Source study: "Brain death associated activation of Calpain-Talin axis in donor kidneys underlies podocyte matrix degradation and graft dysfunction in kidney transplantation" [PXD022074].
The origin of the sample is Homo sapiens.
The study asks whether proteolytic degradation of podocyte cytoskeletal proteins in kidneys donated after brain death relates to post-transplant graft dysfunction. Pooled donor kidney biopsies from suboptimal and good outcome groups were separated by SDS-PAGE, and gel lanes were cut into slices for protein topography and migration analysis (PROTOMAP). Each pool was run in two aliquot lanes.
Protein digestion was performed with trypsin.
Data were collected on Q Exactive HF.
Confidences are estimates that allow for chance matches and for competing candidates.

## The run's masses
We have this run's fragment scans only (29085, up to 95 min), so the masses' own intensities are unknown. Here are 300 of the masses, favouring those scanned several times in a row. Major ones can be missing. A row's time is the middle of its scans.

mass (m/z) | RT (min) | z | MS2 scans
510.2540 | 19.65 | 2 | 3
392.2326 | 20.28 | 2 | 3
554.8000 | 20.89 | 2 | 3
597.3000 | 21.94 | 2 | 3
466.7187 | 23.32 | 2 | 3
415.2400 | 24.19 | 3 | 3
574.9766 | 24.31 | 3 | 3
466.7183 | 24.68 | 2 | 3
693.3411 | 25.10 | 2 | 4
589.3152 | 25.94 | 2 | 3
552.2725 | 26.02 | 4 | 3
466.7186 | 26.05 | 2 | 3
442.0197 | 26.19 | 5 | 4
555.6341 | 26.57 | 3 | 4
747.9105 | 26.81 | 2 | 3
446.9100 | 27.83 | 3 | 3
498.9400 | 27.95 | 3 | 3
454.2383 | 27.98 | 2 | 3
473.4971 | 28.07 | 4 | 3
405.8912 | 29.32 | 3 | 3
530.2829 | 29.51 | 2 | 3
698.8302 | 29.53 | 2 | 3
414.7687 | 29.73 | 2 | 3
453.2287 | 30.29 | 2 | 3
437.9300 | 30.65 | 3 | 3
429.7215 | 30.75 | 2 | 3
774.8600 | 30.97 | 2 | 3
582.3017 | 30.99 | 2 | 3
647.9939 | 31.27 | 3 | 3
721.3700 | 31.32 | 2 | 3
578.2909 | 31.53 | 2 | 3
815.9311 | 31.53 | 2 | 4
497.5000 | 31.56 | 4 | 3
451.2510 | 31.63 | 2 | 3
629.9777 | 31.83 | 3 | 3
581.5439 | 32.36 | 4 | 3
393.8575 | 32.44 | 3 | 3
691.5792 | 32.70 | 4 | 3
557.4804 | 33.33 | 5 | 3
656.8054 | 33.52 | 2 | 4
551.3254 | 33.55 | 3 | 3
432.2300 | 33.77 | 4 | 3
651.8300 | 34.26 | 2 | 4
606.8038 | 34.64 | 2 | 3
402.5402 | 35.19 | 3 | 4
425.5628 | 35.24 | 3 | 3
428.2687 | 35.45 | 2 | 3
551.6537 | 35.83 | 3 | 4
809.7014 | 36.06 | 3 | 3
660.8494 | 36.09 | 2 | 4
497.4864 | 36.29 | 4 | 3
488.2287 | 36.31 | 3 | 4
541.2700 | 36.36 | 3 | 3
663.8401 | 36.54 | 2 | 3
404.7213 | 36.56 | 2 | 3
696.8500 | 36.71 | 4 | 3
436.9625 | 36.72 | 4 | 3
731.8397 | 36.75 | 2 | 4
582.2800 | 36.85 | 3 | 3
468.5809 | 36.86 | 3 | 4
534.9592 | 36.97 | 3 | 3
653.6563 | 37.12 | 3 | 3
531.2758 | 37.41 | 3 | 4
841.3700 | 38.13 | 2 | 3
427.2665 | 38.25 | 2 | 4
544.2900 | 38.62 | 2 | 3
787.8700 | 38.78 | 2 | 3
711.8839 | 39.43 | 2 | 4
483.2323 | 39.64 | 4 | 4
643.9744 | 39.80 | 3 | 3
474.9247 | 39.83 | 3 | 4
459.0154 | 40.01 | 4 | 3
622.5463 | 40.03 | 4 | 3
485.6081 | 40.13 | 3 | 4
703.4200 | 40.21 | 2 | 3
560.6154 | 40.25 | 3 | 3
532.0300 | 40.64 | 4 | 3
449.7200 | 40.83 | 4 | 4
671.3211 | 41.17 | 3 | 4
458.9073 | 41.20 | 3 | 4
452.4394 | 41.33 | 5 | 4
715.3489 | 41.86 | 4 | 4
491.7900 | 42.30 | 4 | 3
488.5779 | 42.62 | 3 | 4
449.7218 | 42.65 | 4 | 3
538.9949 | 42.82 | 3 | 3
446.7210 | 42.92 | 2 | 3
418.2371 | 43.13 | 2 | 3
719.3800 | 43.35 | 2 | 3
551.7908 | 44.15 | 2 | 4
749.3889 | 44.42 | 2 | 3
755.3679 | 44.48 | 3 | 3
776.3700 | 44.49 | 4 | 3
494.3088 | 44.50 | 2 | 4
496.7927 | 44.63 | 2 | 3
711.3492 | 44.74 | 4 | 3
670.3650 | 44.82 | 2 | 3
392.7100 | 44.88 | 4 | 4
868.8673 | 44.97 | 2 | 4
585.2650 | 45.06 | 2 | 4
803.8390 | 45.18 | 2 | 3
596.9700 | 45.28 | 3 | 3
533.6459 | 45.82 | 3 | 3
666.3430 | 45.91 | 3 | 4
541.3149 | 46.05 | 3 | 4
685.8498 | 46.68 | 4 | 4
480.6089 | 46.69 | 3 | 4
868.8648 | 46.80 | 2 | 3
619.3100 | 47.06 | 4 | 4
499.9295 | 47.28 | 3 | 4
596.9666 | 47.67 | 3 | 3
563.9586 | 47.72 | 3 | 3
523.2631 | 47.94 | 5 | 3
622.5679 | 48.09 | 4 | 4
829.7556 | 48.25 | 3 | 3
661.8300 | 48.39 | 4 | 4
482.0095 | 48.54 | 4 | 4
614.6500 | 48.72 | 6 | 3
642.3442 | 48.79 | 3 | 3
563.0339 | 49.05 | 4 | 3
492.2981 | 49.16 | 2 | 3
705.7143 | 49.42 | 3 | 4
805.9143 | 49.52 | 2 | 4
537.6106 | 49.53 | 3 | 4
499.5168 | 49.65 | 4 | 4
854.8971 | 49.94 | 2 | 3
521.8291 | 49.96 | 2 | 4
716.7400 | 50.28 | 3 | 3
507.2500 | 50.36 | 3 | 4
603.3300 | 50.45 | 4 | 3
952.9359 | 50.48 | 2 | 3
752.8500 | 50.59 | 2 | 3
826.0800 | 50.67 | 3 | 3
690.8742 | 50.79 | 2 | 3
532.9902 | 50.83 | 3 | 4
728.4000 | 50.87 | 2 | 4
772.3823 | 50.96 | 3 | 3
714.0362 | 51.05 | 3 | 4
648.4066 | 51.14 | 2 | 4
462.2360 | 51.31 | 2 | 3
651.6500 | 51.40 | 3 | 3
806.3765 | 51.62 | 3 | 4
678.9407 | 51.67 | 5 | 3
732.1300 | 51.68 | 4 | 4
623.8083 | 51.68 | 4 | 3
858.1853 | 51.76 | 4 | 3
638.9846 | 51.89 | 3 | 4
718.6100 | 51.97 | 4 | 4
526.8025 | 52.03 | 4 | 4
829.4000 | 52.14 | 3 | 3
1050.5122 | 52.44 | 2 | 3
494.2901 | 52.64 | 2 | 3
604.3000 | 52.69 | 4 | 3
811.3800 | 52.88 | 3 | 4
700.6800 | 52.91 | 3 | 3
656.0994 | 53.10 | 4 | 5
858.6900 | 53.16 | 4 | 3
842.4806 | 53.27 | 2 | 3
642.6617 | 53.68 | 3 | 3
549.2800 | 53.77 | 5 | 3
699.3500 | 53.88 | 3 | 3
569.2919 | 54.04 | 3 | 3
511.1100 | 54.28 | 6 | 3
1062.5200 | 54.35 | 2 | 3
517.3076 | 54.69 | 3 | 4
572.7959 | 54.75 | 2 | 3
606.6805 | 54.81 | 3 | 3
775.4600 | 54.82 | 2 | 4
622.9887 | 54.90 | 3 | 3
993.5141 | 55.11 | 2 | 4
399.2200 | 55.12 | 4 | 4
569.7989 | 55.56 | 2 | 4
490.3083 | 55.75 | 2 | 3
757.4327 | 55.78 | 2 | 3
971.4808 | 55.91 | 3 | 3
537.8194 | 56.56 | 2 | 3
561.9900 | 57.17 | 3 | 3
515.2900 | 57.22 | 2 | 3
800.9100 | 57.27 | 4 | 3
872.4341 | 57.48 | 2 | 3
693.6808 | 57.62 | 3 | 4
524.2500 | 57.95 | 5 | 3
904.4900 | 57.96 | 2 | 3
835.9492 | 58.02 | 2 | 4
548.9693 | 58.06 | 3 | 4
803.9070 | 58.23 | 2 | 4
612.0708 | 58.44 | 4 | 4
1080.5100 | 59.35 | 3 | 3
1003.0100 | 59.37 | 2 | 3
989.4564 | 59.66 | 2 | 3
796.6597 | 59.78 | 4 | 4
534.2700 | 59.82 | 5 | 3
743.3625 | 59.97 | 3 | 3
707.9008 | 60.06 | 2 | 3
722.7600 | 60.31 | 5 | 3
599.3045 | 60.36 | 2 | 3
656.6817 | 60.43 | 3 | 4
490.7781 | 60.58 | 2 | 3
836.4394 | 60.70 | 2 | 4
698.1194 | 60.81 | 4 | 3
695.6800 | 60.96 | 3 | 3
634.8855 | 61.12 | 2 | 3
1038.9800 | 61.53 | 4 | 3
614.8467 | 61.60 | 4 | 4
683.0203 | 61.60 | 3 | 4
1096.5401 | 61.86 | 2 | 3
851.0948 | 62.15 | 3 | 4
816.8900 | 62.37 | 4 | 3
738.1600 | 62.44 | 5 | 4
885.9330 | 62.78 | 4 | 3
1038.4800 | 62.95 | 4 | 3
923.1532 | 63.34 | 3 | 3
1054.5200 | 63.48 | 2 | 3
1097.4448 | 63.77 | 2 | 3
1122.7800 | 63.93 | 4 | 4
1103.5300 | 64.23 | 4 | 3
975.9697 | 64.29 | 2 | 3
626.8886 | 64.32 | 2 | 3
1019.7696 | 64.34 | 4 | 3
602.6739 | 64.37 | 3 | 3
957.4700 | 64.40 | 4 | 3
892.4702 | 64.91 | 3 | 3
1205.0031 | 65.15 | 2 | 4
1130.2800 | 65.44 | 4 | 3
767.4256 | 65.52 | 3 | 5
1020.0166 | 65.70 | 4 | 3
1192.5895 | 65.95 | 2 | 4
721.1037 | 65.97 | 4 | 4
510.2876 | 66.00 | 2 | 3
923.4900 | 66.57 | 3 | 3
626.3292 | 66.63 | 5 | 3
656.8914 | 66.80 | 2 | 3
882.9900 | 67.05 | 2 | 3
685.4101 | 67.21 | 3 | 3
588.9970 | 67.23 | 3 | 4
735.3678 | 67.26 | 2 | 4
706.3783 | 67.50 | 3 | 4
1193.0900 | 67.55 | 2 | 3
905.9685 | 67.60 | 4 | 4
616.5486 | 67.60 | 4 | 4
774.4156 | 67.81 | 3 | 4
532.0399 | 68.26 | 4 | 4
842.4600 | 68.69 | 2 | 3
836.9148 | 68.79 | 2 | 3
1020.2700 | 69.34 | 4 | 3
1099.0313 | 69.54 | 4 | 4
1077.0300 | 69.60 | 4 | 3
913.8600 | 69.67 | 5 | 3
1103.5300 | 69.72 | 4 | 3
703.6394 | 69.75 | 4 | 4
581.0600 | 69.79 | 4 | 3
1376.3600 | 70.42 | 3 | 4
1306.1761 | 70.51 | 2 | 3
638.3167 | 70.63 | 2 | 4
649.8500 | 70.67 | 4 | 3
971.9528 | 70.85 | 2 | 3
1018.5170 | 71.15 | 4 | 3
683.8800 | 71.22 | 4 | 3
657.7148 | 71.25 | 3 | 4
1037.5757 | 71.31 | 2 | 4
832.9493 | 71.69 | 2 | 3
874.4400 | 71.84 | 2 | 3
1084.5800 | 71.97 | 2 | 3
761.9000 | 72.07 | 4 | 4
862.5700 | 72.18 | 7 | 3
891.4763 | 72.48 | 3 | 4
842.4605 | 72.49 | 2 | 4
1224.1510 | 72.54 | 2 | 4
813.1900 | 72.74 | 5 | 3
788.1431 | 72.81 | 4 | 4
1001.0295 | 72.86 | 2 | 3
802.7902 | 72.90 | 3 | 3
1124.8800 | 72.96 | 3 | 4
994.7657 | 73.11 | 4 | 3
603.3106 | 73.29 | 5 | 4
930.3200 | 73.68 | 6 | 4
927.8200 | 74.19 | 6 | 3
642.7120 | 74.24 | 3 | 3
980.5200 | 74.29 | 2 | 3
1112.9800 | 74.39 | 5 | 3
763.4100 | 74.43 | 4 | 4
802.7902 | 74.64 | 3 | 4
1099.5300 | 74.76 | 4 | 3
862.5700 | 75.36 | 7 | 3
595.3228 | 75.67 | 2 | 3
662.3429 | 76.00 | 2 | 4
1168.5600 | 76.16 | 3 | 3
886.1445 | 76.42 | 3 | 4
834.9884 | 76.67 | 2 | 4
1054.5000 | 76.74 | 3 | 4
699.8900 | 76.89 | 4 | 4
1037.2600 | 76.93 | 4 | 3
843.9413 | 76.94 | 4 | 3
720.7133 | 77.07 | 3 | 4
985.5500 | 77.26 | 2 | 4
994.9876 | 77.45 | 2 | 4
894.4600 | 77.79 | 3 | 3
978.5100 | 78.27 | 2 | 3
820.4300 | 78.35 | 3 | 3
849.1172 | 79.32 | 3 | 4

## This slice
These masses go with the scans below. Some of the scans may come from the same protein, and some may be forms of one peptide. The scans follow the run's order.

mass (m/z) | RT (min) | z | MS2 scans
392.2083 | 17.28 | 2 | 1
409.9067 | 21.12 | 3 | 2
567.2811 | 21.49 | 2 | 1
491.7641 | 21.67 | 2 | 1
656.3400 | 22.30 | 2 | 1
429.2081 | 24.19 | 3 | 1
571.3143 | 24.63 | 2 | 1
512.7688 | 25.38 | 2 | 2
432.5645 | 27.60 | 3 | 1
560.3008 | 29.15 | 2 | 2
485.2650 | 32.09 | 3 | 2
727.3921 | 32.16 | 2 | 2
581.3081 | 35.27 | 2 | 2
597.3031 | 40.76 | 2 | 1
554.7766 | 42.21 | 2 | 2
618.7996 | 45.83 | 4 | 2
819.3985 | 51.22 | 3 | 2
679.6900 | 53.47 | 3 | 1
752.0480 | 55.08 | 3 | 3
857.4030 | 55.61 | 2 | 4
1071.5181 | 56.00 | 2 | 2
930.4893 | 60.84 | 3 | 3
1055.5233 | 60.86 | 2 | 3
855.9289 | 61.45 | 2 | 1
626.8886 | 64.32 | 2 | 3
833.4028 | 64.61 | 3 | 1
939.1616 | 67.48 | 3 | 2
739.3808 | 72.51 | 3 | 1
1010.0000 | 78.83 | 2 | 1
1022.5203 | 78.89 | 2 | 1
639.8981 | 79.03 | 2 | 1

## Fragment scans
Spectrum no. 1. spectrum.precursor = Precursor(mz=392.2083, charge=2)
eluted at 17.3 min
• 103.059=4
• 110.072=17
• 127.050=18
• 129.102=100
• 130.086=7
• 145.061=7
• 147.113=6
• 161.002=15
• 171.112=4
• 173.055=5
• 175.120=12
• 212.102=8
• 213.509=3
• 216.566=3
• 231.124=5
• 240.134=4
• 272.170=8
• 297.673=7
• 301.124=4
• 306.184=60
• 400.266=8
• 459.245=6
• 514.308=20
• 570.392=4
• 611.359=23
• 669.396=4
Candidate peptides:
  GDPNKPR (99%)
Source protein: High mobility group protein B2 (HMGB2, P26583)
Assigned peaks: y1 (175.120), y2 (272.170), y3 (400.266), y4 (514.308), y5 (611.359), y5++ (306.184), b2 (173.055), y5-NH3++ (297.673), a2 (145.061), internal PN (212.102)

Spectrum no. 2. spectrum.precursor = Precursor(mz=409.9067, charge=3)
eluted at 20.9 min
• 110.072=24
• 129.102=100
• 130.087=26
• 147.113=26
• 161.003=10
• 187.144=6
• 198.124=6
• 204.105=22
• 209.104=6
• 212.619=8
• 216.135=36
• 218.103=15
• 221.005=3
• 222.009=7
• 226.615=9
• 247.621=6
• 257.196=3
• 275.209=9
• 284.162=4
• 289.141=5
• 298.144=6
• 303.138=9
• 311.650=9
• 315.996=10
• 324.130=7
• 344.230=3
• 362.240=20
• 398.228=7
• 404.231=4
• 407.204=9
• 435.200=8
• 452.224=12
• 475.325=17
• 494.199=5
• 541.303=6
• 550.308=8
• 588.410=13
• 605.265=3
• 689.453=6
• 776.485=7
Candidate peptides:
  KDAHSTLLSKK (99%)
Source protein: Protein NipSnap homolog 1 (NIPSNAP1, Q9BPW8)
Assigned peaks: y1 (147.113), y2 (275.209), y3 (362.240), y4 (475.325), y5 (588.410), y6 (689.453), y7 (776.485), y10++ (550.308), b4 (452.224), b4++ (226.615), b10++ (541.303), y1-H2O (129.102), y1-NH3 (130.087), y2-H2O (257.196), y3-H2O (344.230), b3-NH3 (298.144), b4-NH3 (435.200), b4-NH3++ (218.103), b6-H2O++ (311.650), a2 (216.135), precursor-NH3+++ (404.231), internal AH (209.104), internal DAH (324.130), imm H (110.072)

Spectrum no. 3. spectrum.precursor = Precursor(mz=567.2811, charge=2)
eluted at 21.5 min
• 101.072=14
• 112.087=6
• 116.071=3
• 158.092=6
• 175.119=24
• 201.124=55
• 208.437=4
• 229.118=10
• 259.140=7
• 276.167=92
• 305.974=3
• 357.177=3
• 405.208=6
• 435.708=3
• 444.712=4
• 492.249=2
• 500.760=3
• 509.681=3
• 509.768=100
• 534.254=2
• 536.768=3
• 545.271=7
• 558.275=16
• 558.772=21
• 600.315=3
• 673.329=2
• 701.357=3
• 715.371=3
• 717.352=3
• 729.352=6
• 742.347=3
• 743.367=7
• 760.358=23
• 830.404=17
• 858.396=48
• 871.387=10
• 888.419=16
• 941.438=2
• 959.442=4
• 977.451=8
Candidate peptides:
  DLQSREETR (99%)
Source protein: Protein NipSnap homolog 1 (NIPSNAP1, Q9BPW8)
Assigned peaks: y1 (175.119), y2 (276.167), y3 (405.208), y4 (534.254), y8++ (509.768), b2 (229.118), b3 (357.177), b5 (600.315), b6 (729.352), b7 (858.396), b8 (959.442), y1-NH3 (158.092), y2-NH3 (259.140), y5-NH3 (673.329), y6-NH3 (760.358), y7-NH3 (888.419), y7-NH3++ (444.712), y8-H2O++ (500.760), b8-H2O (941.438), a2 (201.124), a6 (701.357), a7 (830.404), precursor-H2O++ (558.275), precursor-NH3++ (558.772), imm Q (101.072), imm R-NH3 (112.087)

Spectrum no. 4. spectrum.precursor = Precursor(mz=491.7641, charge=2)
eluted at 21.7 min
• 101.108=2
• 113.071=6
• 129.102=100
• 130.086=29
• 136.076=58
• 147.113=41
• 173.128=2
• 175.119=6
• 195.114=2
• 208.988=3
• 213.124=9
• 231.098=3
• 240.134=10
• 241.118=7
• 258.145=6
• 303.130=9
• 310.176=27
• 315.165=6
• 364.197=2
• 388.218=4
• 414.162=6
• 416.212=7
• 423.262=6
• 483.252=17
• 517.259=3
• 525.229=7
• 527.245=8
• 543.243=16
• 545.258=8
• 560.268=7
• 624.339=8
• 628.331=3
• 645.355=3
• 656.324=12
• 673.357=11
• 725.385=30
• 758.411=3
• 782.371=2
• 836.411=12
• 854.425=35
Candidate peptides:
  KETSNLYK (99%)
Source protein: Protein NipSnap homolog 1 (NIPSNAP1, Q9BPW8) (or a close relative)
Assigned peaks: y1 (147.113), y2 (310.176), y3 (423.262), y5 (624.339), y6 (725.385), y7 (854.425), b2 (258.145), b5 (560.268), b6 (673.357), b7 (836.411), y1-H2O (129.102), y1-NH3 (130.086), b2-H2O (240.134), b2-NH3 (241.118), b5-NH3 (543.243), b6-NH3 (656.324), a1 (101.108), a6 (645.355), precursor-NH3++ (483.252), internal ET (231.098), internal TSN (303.130), internal SNL (315.165), internal TSNL (416.212), imm Y (136.076)

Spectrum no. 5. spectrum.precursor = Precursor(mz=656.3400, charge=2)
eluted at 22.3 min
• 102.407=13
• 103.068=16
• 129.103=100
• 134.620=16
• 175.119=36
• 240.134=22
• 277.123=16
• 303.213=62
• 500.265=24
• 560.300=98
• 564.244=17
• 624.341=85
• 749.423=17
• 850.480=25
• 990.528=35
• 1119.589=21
Candidate peptides:
  KEGM(ox)TAFVEKR (90%)
Source protein: Enoyl-CoA hydratase, mitochondrial (ECHS1, P30084)
Assigned peaks: y1 (175.119), y2 (303.213), y6 (749.423), y7 (850.480), b2-H2O (240.134), precursor-CH4SO++ (624.341)

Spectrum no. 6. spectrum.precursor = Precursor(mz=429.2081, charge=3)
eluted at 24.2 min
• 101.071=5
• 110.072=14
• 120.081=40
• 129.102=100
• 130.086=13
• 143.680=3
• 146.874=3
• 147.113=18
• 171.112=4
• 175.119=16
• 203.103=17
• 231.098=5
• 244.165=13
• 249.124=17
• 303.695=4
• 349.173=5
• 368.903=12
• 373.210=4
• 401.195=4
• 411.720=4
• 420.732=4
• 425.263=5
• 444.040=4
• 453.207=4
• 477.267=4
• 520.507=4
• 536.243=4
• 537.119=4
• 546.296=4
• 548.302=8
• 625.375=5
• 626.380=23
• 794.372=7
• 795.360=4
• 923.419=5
Candidate peptides:
  SKFEDMAKSDK (98%)
Source protein: High mobility group protein B2 (HMGB2, P26583)
Assigned peaks: y1 (147.113), y3 (349.173), y4 (477.267), y5 (548.302), y7 (794.372), y8 (923.419), y1-H2O (129.102), y1-NH3 (130.086), y8-H2O++ (453.207), imm F (120.081)

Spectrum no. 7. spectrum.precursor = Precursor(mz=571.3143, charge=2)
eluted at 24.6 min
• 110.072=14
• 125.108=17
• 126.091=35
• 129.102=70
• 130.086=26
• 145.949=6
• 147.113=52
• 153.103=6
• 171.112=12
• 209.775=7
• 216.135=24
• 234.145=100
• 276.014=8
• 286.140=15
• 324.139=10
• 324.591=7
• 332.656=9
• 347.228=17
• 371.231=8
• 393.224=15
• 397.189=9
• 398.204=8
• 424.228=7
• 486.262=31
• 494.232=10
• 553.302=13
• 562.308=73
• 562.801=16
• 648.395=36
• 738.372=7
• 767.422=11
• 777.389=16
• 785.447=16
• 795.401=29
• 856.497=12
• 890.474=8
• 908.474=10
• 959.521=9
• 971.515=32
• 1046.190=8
Candidate peptides:
  (ac)-KDAHSTLLSK (90%)
Source protein: Protein NipSnap homolog 1 (NIPSNAP1, Q9BPW8)
Assigned peaks: y1 (147.113), y2 (234.145), y3 (347.228), y6 (648.395), y7 (785.447), y7++ (393.224), y8 (856.497), y9 (971.515), y9++ (486.262), b1 (171.112), b2 (286.140), b4 (494.232), b7 (795.401), b7++ (398.204), b8 (908.474), y1-H2O (129.102), y1-NH3 (130.086), y2-H2O (216.135), b6-H2O++ (332.656), b7-H2O (777.389), b8-H2O (890.474), precursor-H2O++ (562.308), precursor-NH3++ (562.801), imm H (110.072)

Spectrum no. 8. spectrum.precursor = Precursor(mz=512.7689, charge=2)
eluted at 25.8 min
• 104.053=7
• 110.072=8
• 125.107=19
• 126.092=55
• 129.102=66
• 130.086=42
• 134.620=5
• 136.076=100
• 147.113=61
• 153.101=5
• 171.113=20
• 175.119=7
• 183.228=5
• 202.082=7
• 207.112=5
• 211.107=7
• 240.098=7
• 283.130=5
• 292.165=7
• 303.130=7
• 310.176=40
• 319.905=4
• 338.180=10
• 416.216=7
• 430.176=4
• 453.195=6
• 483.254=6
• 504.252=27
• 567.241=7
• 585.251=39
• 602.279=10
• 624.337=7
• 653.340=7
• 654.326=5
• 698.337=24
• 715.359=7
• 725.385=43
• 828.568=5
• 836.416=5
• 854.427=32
Compared with scan 4, this peptide measures about 42.01 Da heavier. Shared peaks include that scan's y1, y2, y5, y6 and y7. Moved by the same mass: scan 4's b5 to 602.279, b6 to 715.359.
Candidate peptides:
  (ac)-KETSNLYK (90%)
Source protein: Protein NipSnap homolog 1 (NIPSNAP1, Q9BPW8) (or a close relative)
Assigned peaks: y1 (147.113), y2 (310.176), y5 (624.337), y6 (725.385), y7 (854.427), b1 (171.113), b5 (602.279), b6 (715.359), y1-H2O (129.102), y1-NH3 (130.086), y2-H2O (292.165), y7-H2O (836.416), b2-NH3 (283.130), b5-NH3 (585.251), b6-NH3 (698.337), precursor-NH3++ (504.252), internal SN (202.082), internal TSN (303.130), internal TSNL (416.216), imm Y (136.076)

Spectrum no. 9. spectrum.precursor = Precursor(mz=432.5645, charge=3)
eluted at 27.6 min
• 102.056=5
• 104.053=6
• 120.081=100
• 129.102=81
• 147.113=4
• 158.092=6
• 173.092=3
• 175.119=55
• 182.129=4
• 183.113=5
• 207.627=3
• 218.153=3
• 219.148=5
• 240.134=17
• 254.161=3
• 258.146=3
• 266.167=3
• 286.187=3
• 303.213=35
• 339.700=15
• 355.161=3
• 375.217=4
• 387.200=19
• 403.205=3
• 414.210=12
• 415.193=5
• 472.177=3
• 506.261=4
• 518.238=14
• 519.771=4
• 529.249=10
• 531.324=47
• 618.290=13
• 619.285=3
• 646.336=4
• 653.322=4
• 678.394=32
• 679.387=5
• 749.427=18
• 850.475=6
Against scan 5, this peptide measures about 15.99 Da lighter. Shared peaks include scan 5's y1, y2, y6 and y7.
Candidate peptides:
  KEGMTAFVEKR (99%)
Source protein: Enoyl-CoA hydratase, mitochondrial (ECHS1, P30084)
Assigned peaks: y1 (175.119), y2 (303.213), y4 (531.324), y4++ (266.167), y5 (678.394), y5++ (339.700), y6 (749.427), y6++ (375.217), y7 (850.475), y9++ (519.771), b2 (258.146), b6 (618.290), y1-NH3 (158.092), y2-NH3 (286.187), y3-H2O++ (207.627), b2-H2O (240.134), b5-H2O (529.249), internal TA (173.092), imm E (102.056), imm M (104.053), imm F (120.081)

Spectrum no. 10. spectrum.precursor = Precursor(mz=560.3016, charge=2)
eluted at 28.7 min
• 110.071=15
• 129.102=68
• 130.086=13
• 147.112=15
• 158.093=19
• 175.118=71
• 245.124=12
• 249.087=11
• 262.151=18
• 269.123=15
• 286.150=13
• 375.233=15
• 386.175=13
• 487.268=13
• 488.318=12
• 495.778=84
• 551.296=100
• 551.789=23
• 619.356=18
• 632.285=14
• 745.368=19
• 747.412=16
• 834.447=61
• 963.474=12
Candidate peptides:
  ERSQMLLSR (99%)
Source protein: Protein NipSnap homolog 1 (NIPSNAP1, Q9BPW8)
Assigned peaks: y1 (175.118), y2 (262.151), y3 (375.233), y4 (488.318), y5 (619.356), y6 (747.412), y7 (834.447), y8++ (495.778), b2 (286.150), b5 (632.285), b6 (745.368), y1-NH3 (158.093), y2-NH3 (245.124), y8-NH3++ (487.268), b2-NH3 (269.123), precursor-H2O++ (551.296), precursor-NH3++ (551.789)

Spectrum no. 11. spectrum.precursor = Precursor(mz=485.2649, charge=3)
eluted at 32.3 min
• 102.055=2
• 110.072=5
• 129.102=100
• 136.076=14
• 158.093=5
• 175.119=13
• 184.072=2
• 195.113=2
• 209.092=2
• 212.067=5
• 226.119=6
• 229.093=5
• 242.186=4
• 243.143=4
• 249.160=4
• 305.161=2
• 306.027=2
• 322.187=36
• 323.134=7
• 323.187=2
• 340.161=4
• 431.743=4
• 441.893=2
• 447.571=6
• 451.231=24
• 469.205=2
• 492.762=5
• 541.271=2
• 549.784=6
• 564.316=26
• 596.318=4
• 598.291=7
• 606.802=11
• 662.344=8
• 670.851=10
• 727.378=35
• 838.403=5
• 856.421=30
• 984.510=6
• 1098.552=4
Candidate peptides:
  LKNNKEYLEFR (99%)
Source protein: Protein NipSnap homolog 1 (NIPSNAP1, Q9BPW8)
Assigned peaks: y1 (175.119), y2 (322.187), y3 (451.231), y3++ (226.119), y4 (564.316), y5 (727.378), y6 (856.421), y7 (984.510), y7++ (492.762), y8 (1098.552), y8++ (549.784), y9++ (606.802), y10++ (670.851), y10+++ (447.571), b2 (242.186), y1-NH3 (158.093), y2-NH3 (305.161), y6-H2O (838.403), y8-NH3++ (541.271), y9-NH3++ (598.291), y10-NH3++ (662.344), internal NN (229.093), internal KN (243.143), imm E (102.055), imm Y (136.076)

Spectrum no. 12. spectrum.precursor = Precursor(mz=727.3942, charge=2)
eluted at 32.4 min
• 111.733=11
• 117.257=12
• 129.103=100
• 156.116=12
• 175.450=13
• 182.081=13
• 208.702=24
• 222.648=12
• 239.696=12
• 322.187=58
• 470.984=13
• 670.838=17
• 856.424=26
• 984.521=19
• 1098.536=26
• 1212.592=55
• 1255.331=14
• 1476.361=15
The same neutral mass as scan 11, at another charge and at about the same time. The peaks in common include scan 11's y2, y6, y7, y8 and y10++.
Candidate peptides:
  LKNNKEYLEFR (99%)
Source protein: Protein NipSnap homolog 1 (NIPSNAP1, Q9BPW8)
Assigned peaks: y2 (322.187), y6 (856.424), y7 (984.521), y8 (1098.536), y9 (1212.592), y10++ (670.838)

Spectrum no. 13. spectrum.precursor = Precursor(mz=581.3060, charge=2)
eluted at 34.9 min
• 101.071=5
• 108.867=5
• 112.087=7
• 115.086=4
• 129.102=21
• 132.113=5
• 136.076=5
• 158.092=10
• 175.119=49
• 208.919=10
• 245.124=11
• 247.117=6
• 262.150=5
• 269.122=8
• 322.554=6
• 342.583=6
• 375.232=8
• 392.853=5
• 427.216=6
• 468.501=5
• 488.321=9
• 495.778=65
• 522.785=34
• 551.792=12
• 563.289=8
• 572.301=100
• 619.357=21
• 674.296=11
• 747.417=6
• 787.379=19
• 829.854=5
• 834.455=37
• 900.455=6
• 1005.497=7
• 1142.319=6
Relative to scan 10, the neutral mass is about 42.01 Da heavier. Recurring here: that scan's y1, y2, y3, y4, y5, y6, y7 and y8++. Shifted by that mass: that scan's b5 to 674.296, b6 to 787.379.
Candidate peptides:
  (ac)-ERSQMLLSR (85%)
Source protein: Protein NipSnap homolog 1 (NIPSNAP1, Q9BPW8)
Assigned peaks: y1 (175.119), y2 (262.150), y3 (375.232), y4 (488.321), y5 (619.357), y6 (747.417), y7 (834.455), y8++ (495.778), b5 (674.296), b6 (787.379), b7 (900.455), y1-NH3 (158.092), y2-NH3 (245.124), precursor-H2O++ (572.301), imm Q (101.071), imm R-NH3 (112.087)

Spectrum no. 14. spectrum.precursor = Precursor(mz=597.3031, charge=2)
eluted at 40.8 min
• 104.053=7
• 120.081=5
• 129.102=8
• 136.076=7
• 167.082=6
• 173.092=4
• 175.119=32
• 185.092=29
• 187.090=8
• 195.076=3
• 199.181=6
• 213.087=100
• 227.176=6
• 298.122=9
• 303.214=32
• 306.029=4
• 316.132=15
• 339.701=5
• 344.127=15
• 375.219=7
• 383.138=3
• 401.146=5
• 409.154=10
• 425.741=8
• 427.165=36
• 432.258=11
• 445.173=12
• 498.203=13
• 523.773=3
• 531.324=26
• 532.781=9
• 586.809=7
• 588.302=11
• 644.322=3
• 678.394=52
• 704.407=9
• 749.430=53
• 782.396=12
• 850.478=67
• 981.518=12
Compared with scan 9, the neutral mass is about 102.08 Da lighter. The peaks in common include scan 9's y1, y2, y4, y5, y5++, y6, y6++ and y7.
Candidate peptides:
  (+26)-EGMTAFVEKR (85%)
Source protein: Enoyl-CoA hydratase, mitochondrial (ECHS1, P30084)
Assigned peaks: y1 (175.119), y2 (303.214), y3 (432.258), y4 (531.324), y5 (678.394), y5++ (339.701), y6 (749.430), y6++ (375.219), y7 (850.478), y7++ (425.741), y8 (981.518), b2 (213.087), b3 (344.127), b4 (445.173), b2-H2O (195.076), b4-H2O (427.165), b5-H2O (498.203), a2 (185.092), a3 (316.132), precursor-H2O++ (588.302), internal TA (173.092), imm M (104.053), imm F (120.081)

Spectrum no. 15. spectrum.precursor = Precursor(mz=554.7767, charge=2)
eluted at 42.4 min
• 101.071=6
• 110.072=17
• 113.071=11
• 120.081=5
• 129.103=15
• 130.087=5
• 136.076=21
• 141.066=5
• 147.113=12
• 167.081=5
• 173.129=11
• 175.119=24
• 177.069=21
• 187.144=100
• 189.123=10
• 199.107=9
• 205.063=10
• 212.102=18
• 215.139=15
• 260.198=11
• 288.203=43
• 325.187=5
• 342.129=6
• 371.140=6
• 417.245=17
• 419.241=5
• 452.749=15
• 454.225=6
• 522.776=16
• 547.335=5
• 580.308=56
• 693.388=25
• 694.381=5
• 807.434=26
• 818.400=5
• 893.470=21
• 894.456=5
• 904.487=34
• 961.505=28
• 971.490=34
Candidate peptides:
  M(ox)GPNIYELR (99%)
Source protein: Protein NipSnap homolog 1 (NIPSNAP1, Q9BPW8)
Assigned peaks: y1 (175.119), y2 (288.203), y3 (417.245), y4 (580.308), y5 (693.388), y6 (807.434), y7 (904.487), y7++ (452.749), y8 (961.505), b2 (205.063), b2-CH4SO (141.066), a2 (177.069), precursor-CH4SO++ (522.776), internal PN (212.102), internal PNI (325.187), imm Y (136.076)

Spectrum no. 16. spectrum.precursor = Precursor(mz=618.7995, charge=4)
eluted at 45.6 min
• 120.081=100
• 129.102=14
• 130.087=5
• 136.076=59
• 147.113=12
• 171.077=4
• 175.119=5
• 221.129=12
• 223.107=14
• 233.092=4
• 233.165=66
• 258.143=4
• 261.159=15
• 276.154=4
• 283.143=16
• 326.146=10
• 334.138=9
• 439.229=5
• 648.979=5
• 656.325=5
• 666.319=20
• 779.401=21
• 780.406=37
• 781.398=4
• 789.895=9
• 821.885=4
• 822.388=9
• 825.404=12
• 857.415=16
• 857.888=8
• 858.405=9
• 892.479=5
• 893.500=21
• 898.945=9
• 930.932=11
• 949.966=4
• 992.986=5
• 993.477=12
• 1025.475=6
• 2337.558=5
Candidate peptides:
  LFYSTFATDDRKEGM(ox)TAFVEK (90%)
Source protein: Enoyl-CoA hydratase, mitochondrial (ECHS1, P30084)
Assigned peaks: y1 (147.113), y2 (276.154), y14++ (821.885), y15++ (857.415), y16++ (930.932), b2 (261.159), y1-H2O (129.102), y1-NH3 (130.087), y2-H2O (258.143), y15-CH4SO++ (825.404), y16-CH4SO++ (898.945), a2 (233.165), imm F (120.081), imm Y (136.076)

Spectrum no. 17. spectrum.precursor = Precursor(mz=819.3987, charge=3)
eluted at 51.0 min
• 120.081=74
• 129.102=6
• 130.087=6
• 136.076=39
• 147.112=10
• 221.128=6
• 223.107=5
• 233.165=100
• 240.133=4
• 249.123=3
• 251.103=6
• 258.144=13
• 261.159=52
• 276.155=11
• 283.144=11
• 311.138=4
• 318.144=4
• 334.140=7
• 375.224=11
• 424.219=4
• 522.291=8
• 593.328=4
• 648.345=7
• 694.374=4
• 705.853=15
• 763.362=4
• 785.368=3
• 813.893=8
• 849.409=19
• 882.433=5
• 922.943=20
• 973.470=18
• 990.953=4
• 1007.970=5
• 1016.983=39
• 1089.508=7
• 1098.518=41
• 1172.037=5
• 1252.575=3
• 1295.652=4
Relative to scan 16, the neutral mass is about 15.99 Da lighter. Recurring here: that scan's b2, y1 and y2. Moved by the same mass, divided by the ion's charge: scan 16's y14++ to 813.893, y15++ to 849.409, y16++ to 922.943.
Candidate peptides:
  LFYSTFATDDRKEGMTAFVEK (99%)
Source protein: Enoyl-CoA hydratase, mitochondrial (ECHS1, P30084)
Assigned peaks: y1 (147.112), y2 (276.155), y3 (375.224), y4 (522.291), y5 (593.328), y6 (694.374), y8 (882.433), y11++ (648.345), y12++ (705.853), y13++ (763.362), y14++ (813.893), y15++ (849.409), y16++ (922.943), y17++ (973.470), y18++ (1016.983), y19++ (1098.518), y20++ (1172.037), b2 (261.159), b3 (424.219), y1-H2O (129.102), y1-NH3 (130.087), y2-H2O (258.144), y18-H2O++ (1007.970), y19-H2O++ (1089.508), a2 (233.165), internal TF-CO (221.128), internal YS-CO (223.107), internal TF (249.123), internal YS (251.103), internal FY-CO (283.144), internal FY (311.138), imm F (120.081), imm Y (136.076)

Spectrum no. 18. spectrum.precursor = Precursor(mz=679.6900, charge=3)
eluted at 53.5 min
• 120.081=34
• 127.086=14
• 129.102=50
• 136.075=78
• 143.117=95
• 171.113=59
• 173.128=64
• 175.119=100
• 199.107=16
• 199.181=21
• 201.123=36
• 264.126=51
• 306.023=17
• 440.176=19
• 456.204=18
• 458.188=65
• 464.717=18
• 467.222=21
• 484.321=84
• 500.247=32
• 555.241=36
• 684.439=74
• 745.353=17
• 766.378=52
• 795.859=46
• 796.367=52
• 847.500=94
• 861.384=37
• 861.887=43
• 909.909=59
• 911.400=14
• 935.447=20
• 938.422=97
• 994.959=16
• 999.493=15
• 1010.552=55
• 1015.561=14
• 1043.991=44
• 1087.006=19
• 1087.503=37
Candidate peptides: no peptide assigned

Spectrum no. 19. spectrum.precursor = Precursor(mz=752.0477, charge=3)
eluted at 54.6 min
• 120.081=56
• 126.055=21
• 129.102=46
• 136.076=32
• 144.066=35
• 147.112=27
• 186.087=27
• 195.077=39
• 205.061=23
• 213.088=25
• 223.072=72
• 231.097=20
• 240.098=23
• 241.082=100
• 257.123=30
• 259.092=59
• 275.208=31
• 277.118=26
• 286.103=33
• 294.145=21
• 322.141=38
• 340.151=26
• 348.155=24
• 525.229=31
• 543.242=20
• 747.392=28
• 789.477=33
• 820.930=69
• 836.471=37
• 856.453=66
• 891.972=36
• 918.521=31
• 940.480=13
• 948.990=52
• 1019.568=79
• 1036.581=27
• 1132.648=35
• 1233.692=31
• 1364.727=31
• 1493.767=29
Candidate peptides:
  (ac)-ESVNAAFEMTLTEGSKLEKK (80%)
Source protein: Enoyl-CoA hydratase, mitochondrial (ECHS1, P30084), if the peptide is right
Assigned peaks: y1 (147.112), y2 (275.208), y7 (789.477), y8 (918.521), y9 (1019.568), y10 (1132.648), y11 (1233.692), y12 (1364.727), y13 (1493.767), y13++ (747.392), y14++ (820.930), y15++ (856.453), y16++ (891.972), y17++ (948.990), b2 (259.092), b5 (543.242), y1-H2O (129.102), y17-NH3++ (940.480), b2-H2O (241.082), b3-H2O (340.151), b5-H2O (525.229), a1 (144.066), a2 (231.097), internal NA (186.087), internal NAA (257.123), internal FE (277.118), internal AFE (348.155), imm F (120.081)

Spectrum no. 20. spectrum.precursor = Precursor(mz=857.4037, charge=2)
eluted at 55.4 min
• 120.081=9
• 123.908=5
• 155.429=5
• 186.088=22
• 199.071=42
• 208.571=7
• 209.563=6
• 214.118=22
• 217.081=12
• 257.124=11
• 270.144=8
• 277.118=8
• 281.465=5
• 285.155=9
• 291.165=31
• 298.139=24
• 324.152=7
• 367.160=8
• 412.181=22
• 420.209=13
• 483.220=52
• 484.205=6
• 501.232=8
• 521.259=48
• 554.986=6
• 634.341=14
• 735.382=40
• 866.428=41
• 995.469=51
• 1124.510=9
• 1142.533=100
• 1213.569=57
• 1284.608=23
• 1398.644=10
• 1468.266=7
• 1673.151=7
Candidate peptides:
  ESVNAAFEMTLTEGSK (99%)
Source protein: Enoyl-CoA hydratase, mitochondrial (ECHS1, P30084)
Assigned peaks: y3 (291.165), y4 (420.209), y5 (521.259), y6 (634.341), y7 (735.382), y8 (866.428), y9 (995.469), y10 (1142.533), y11 (1213.569), y12 (1284.608), y13 (1398.644), b2 (217.081), b5 (501.232), y10-H2O (1124.510), b2-H2O (199.071), b3-H2O (298.139), b4-H2O (412.181), b5-H2O (483.220), b5-NH3 (484.205), internal NA (186.088), internal VN (214.118), internal NAA (257.124), internal FE (277.118), internal VNA (285.155), imm F (120.081)

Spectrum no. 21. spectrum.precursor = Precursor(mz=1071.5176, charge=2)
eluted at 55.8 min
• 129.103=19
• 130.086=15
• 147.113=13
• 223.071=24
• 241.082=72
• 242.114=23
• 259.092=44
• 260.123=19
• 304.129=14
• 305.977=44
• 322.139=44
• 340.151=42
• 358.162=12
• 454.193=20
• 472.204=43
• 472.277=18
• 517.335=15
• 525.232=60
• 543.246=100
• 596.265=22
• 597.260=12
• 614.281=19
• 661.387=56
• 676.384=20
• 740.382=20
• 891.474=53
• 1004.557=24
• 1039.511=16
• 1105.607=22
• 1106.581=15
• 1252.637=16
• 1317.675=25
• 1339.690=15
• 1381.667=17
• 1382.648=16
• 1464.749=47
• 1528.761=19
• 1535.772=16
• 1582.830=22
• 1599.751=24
Candidate peptides:
  (ac)-ESVNAAFEM(ox)TLTEGSKLEK (90%)
Source protein: Enoyl-CoA hydratase, mitochondrial (ECHS1, P30084)
Assigned peaks: y1 (147.113), y4 (517.335), y6 (661.387), y8 (891.474), y9 (1004.557), y10 (1105.607), y11 (1252.637), y12 (1381.667), y13 (1528.761), b2 (259.092), b3 (358.162), b4 (472.204), b5 (543.246), b6 (614.281), y1-H2O (129.103), y1-NH3 (130.086), y13-CH4SO (1464.749), b2-H2O (241.082), b3-H2O (340.151), b4-H2O (454.193), b5-H2O (525.232), b6-H2O (596.265), b6-NH3 (597.260), precursor-CH4SO++ (1039.511)

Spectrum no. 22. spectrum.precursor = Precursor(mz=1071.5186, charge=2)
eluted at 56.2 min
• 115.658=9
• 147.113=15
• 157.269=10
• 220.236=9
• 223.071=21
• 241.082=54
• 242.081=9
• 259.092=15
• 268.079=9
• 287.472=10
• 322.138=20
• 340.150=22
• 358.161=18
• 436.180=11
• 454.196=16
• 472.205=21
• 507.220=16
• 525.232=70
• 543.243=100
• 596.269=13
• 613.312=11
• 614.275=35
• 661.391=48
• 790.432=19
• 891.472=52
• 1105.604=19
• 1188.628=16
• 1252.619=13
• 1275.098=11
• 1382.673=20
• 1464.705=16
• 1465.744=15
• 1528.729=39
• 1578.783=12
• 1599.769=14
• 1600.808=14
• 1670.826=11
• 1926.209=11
Same precursor as scan 21 and at about the same time. Shared peaks include scan 21's b4, b5, b6, y1, y6, y8, y10 and y13.
Candidate peptides:
  (ac)-ESVNAAFEM(ox)TLTEGSKLEK (90%)
Source protein: Enoyl-CoA hydratase, mitochondrial (ECHS1, P30084)
Assigned peaks: y1 (147.113), y6 (661.391), y7 (790.432), y8 (891.472), y10 (1105.604), y13 (1528.729), y14 (1599.769), y15 (1670.826), b2 (259.092), b3 (358.161), b4 (472.205), b5 (543.243), b6 (614.275), b2-H2O (241.082), b3-H2O (340.150), b4-H2O (454.196), b5-H2O (525.232), b6-H2O (596.269)

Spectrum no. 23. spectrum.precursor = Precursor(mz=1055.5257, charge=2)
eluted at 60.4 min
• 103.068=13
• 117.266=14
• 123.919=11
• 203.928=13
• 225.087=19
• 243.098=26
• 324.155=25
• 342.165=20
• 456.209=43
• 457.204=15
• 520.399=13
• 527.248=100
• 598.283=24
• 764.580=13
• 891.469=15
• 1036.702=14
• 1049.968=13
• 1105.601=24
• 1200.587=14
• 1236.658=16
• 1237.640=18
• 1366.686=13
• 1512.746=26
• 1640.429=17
Candidate peptides:
  (+26)-ESVNAAFEMTLTEGSKLEK (40%)
Source protein: Enoyl-CoA hydratase, mitochondrial (ECHS1, P30084), if the peptide is right
Assigned peaks: y8 (891.469), y10 (1105.601), y11 (1236.658), y13 (1512.746), b2 (243.098), b3 (342.165), b4 (456.209), b5 (527.248), b6 (598.283), b2-H2O (225.087), b3-H2O (324.155)

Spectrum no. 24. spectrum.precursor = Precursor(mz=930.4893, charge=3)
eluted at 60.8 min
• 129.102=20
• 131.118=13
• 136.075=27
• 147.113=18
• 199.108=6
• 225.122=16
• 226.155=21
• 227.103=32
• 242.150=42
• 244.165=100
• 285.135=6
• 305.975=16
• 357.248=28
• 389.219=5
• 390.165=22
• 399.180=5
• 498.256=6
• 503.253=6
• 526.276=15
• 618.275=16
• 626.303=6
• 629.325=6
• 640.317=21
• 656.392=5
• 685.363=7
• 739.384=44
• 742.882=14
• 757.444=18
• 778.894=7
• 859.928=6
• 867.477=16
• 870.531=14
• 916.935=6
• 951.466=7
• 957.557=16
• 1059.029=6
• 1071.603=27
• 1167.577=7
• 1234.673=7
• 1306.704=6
Candidate peptides:
  IQFHNVKPEYLDAYNSLTEAVLPK (99%)
Source protein: Protein NipSnap homolog 1 (NIPSNAP1, Q9BPW8)
Assigned peaks: y1 (147.113), y2 (244.165), y3 (357.248), y6 (656.392), y7 (757.444), y8 (870.531), y9 (957.557), y10 (1071.603), y11 (1234.673), b2 (242.150), b3 (389.219), b4 (526.276), b5 (640.317), b6 (739.384), b7 (867.477), b11++ (685.363), b12++ (742.882), b14++ (859.928), b15++ (916.935), b20++ (1167.577), y1-H2O (129.102), y2-H2O (226.155), b2-NH3 (225.122), b16-H2O++ (951.466), b18-NH3++ (1059.029), internal PE-CO (199.108), internal PE (227.103), internal FH (285.135), internal PEY (390.165), internal FHN (399.180), internal PEYLD (618.275), imm Y (136.075)

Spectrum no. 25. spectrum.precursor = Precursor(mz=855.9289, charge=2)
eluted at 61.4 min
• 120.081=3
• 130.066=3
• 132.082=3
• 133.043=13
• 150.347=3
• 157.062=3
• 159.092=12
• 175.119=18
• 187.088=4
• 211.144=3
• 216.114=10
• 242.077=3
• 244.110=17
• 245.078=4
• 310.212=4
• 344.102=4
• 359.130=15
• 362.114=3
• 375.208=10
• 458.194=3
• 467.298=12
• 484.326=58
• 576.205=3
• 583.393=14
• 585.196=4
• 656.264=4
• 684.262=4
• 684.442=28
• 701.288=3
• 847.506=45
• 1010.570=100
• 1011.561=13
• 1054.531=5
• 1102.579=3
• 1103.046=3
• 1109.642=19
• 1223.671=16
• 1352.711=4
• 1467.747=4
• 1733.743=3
Candidate peptides:
  GWDENVYYTVPLVR (99%)
Source protein: Protein NipSnap homolog 1 (NIPSNAP1, Q9BPW8)
Assigned peaks: y1 (175.119), y4 (484.326), y5 (583.393), y6 (684.442), y7 (847.506), y8 (1010.570), y9 (1109.642), y10 (1223.671), y11 (1352.711), y12 (1467.747), b2 (244.110), b3 (359.130), b6 (701.288), y4-NH3 (467.298), b5-NH3 (585.196), b6-NH3 (684.262), a2 (216.114), internal PL (211.144), internal DE (245.078), internal VPL (310.212), imm W (159.092)

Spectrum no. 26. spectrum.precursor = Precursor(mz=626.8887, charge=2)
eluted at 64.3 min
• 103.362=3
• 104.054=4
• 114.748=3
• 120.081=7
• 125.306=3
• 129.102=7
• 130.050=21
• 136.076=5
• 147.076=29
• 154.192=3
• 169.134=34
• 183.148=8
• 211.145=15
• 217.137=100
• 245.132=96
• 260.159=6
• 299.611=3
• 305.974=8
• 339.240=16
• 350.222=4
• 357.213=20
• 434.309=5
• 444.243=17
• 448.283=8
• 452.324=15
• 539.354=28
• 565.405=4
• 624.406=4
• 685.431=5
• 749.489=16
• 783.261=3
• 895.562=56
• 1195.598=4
Candidate peptides:
  IMIPLKISPLQ (99%)
Source protein: Protein NipSnap homolog 1 (NIPSNAP1, Q9BPW8)
Assigned peaks: y1 (147.076), y2 (260.159), y3 (357.213), y4 (444.243), y6 (685.431), y8 (895.562), y8++ (448.283), b2 (245.132), y1-NH3 (130.050), a2 (217.137), internal IP-CO (183.148), internal IP (211.145), internal PLK (339.240), internal IPLK (452.324), internal PLKIS (539.354), imm M (104.054)

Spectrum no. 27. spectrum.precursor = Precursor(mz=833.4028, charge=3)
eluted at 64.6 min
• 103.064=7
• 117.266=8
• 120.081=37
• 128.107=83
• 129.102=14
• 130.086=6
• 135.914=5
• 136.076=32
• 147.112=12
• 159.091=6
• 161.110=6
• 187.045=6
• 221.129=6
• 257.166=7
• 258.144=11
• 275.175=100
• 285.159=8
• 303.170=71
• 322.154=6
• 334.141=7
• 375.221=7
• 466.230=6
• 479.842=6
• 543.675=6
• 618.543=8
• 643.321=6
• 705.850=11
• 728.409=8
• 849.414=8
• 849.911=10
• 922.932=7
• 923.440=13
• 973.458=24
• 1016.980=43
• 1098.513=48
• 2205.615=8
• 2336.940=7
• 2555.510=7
Candidate peptides:
  (ac)-LFYSTFATDDRKEGMTAFVEK (35%)
Source protein: Enoyl-CoA hydratase, mitochondrial (ECHS1, P30084), if the peptide is right
Assigned peaks: y1 (147.112), y3 (375.221), y12++ (705.850), y15++ (849.414), y16++ (922.932), y18++ (1016.980), y19++ (1098.513), b2 (303.170), b3 (466.230), b8 (973.458), y1-H2O (129.102), y1-NH3 (130.086), y2-H2O (258.144), b2-H2O (285.159), a1 (128.107), a2 (275.175), imm F (120.081), imm Y (136.076), y15++ 13C (849.911), y16++ 13C (923.440)

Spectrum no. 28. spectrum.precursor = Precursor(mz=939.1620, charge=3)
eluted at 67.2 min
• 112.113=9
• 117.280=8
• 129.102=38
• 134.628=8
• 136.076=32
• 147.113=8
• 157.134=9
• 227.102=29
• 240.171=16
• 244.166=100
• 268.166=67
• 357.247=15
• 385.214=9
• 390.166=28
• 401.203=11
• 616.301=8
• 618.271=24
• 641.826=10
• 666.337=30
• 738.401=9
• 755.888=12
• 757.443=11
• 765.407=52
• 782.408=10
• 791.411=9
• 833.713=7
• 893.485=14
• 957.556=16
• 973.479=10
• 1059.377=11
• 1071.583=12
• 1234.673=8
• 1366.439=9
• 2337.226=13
Relative to scan 24, this peptide measures about 26.02 Da heavier. The peaks in common include scan 24's y1, y2, y3, y7, y9 and y11. Shifted by that mass, divided by the ion's charge: scan 24's b2 to 268.166, b5 to 666.337, b6 to 765.407, b7 to 893.485, b12++ to 755.888.
Candidate peptides:
  (+26)-IQFHNVKPEYLDAYNSLTEAVLPK (85%)
Source protein: Protein NipSnap homolog 1 (NIPSNAP1, Q9BPW8)
Assigned peaks: y1 (147.113), y2 (244.166), y3 (357.247), y7 (757.443), y9 (957.556), y11 (1234.673), b2 (268.166), b5 (666.337), b6 (765.407), b7 (893.485), b10++ (641.826), b12++ (755.888), b13++ (791.411), b16++ (973.479), y1-H2O (129.102), b13-H2O++ (782.408), a1 (112.113), a2 (240.171), internal PE (227.102), internal PEY (390.166), internal TEAV (401.203), imm Y (136.076)

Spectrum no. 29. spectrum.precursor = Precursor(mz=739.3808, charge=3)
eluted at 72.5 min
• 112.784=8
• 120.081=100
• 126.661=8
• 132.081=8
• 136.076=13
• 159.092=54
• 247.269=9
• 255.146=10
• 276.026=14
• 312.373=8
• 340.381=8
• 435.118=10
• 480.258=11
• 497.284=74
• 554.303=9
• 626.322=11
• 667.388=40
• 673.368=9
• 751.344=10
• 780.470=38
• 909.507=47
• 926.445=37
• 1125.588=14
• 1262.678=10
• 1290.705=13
Candidate peptides:
  (ac)-RNQLLLEFSFWNEPQPR (30%)
Source protein: Protein NipSnap homolog 1 (NIPSNAP1, Q9BPW8), if the peptide is right
Assigned peaks: y4 (497.284), y5 (626.322), y7 (926.445), b4 (554.303), b5 (667.388), b6 (780.470), b7 (909.507), y2-NH3 (255.146), y4-NH3 (480.258), b9-H2O (1125.588), imm F (120.081), imm W (159.092)

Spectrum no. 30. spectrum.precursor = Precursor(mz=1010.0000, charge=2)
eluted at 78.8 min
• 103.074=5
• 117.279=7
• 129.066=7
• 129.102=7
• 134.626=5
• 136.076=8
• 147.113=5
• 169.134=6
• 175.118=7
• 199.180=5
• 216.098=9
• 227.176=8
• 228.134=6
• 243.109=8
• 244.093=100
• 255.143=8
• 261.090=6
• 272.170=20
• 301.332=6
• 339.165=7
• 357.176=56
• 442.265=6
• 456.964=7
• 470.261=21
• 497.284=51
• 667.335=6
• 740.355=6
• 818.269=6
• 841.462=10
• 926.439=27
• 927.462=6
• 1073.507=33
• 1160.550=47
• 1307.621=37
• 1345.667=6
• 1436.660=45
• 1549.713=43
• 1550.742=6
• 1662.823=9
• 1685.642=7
Candidate peptides:
  N(deam)QLLLEFSFWNEPQPR (70%)
  NQ(deam)LLLEFSFWNEPQPR (25%)
Source protein: Protein NipSnap homolog 1 (NIPSNAP1, Q9BPW8)
Assigned peaks (top candidate): y1 (175.118), y2 (272.170), y4 (497.284), y6 (740.355), y7 (926.439), y8 (1073.507), y9 (1160.550), y10 (1307.621), y11 (1436.660), y12 (1549.713), y13 (1662.823), b2 (244.093), b3 (357.176), b4 (470.261), y2-NH3 (255.143), b3-H2O (339.165), b7-H2O (841.462), a2 (216.098), a4 (442.265), internal LL-CO (199.180), internal LL (227.176)

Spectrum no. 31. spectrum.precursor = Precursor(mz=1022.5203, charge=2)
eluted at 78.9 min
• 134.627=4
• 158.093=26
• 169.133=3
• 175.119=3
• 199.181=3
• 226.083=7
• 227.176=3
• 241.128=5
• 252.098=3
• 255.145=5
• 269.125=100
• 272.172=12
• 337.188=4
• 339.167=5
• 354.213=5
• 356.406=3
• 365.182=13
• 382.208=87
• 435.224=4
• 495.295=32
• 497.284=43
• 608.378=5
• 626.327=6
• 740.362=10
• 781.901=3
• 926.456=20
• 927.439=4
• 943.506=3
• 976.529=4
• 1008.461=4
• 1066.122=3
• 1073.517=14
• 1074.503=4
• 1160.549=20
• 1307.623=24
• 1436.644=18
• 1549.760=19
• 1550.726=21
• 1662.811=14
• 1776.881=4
Candidate peptides:
  (+26)-NQLLLEFSFWNEPQPR (85%)
Source protein: Protein NipSnap homolog 1 (NIPSNAP1, Q9BPW8)
Assigned peaks: y1 (175.119), y2 (272.172), y4 (497.284), y5 (626.327), y6 (740.362), y7 (926.456), y8 (1073.517), y9 (1160.549), y10 (1307.623), b2 (269.125), b3 (382.208), b4 (495.295), b5 (608.378), y1-NH3 (158.093), y2-NH3 (255.145), b2-NH3 (252.098), b3-NH3 (365.182), a2 (241.128), a3 (354.213), internal LL-CO (199.181), internal LL (227.176)

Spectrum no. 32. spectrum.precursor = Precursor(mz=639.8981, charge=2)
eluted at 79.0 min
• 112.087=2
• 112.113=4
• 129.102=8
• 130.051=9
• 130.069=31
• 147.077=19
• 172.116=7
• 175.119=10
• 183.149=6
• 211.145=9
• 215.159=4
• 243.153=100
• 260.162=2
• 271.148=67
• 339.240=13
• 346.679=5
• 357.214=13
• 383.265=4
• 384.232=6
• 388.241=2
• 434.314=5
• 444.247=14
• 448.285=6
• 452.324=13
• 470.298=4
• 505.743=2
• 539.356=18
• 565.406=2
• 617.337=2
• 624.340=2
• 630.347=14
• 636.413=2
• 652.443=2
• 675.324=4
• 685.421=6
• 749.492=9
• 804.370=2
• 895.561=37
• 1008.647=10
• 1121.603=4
Relative to scan 26, this peptide measures about 26.02 Da heavier. Recurring here: that scan's y1, y2, y3, y4, y6, y8 and y8++. Shifted by that mass: scan 26's b2 to 271.148.
Candidate peptides:
  (+26)-IMIPLKISPLQ (90%)
Source protein: Protein NipSnap homolog 1 (NIPSNAP1, Q9BPW8)
Assigned peaks: y1 (147.077), y2 (260.162), y3 (357.214), y4 (444.247), y6 (685.421), y8 (895.561), y8++ (448.285), y9 (1008.647), b2 (271.148), b3 (384.232), y1-NH3 (130.051), a1 (112.113), a2 (243.153), internal IP-CO (183.149), internal IP (211.145), internal PLK (339.240), internal IPLK (452.324), internal PLKIS (539.356), internal PLKISP (636.413)

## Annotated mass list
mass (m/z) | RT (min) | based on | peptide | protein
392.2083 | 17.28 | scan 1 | GDPNKPR | HMGB2
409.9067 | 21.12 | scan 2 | KDAHSTLLSKK | NIPSNAP1
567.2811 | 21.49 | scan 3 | DLQSREETR | NIPSNAP1
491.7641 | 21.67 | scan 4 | KETSNLYK | NIPSNAP1 (or a close relative)
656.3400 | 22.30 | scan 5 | KEGM(ox)TAFVEKR | ECHS1
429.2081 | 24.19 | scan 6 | SKFEDMAKSDK | HMGB2
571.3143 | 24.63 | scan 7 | (ac)-KDAHSTLLSK | NIPSNAP1
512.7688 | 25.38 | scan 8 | (ac)-KETSNLYK | NIPSNAP1 (or a close relative)
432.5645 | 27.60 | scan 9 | KEGMTAFVEKR | ECHS1
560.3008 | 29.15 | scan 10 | ERSQMLLSR | NIPSNAP1
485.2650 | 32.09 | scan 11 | LKNNKEYLEFR | NIPSNAP1
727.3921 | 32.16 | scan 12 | LKNNKEYLEFR | NIPSNAP1
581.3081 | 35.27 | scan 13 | (ac)-ERSQMLLSR | NIPSNAP1
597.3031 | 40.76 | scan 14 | (+26)-EGMTAFVEKR | ECHS1
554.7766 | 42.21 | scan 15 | M(ox)GPNIYELR | NIPSNAP1
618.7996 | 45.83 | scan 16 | LFYSTFATDDRKEGM(ox)TAFVEK | ECHS1
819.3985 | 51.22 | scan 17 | LFYSTFATDDRKEGMTAFVEK | ECHS1
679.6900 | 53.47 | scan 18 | unassigned | -
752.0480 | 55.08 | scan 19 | (ac)-ESVNAAFEMTLTEGSKLEKK (uncertain) | ECHS1, if the peptide is right
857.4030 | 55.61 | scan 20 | ESVNAAFEMTLTEGSK | ECHS1
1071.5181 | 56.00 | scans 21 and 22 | (ac)-ESVNAAFEM(ox)TLTEGSKLEK | ECHS1
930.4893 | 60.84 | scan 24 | IQFHNVKPEYLDAYNSLTEAVLPK | NIPSNAP1
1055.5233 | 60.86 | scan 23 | (+26)-ESVNAAFEMTLTEGSKLEK (only a guess) | ECHS1, if the peptide is right
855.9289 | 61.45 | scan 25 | GWDENVYYTVPLVR | NIPSNAP1
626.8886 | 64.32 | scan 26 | IMIPLKISPLQ | NIPSNAP1
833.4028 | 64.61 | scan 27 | (ac)-LFYSTFATDDRKEGMTAFVEK (only a guess) | ECHS1, if the peptide is right
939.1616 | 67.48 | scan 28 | (+26)-IQFHNVKPEYLDAYNSLTEAVLPK | NIPSNAP1
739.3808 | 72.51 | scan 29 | (ac)-RNQLLLEFSFWNEPQPR (only a guess) | NIPSNAP1, if the peptide is right
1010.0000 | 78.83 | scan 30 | N(deam)QLLLEFSFWNEPQPR (site uncertain) | NIPSNAP1
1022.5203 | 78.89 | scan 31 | (+26)-NQLLLEFSFWNEPQPR | NIPSNAP1
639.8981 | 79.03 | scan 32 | (+26)-IMIPLKISPLQ | NIPSNAP1

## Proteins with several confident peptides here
- Scans 1 and 6: 2 peptides of High mobility group protein B2 (HMGB2, P26583). These scans cover residues 4-10 and 58-68 of its 209 residues.
- Scans 2, 3, 4, 7, 8, 10, 11, 12, 13, 15, 24, 25, 26, 28, 30, 31 and 32: 11 peptides of Protein NipSnap homolog 1 (NIPSNAP1, Q9BPW8). These scans cover residues 56-97, 142-152, 154-162, 164-188, 239-247, 255-268 and 274-284 of its 284 residues. 1 of the peptides could also come from a close relative. Scan 29 may belong here too.
- Scans 5, 9, 14, 16, 17, 20, 21 and 22: 5 peptides of Enoyl-CoA hydratase, mitochondrial (ECHS1, P30084). These scans cover residues 242-260 and 262-283 of its 290 residues. Scans 19, 23 and 27 may belong here too.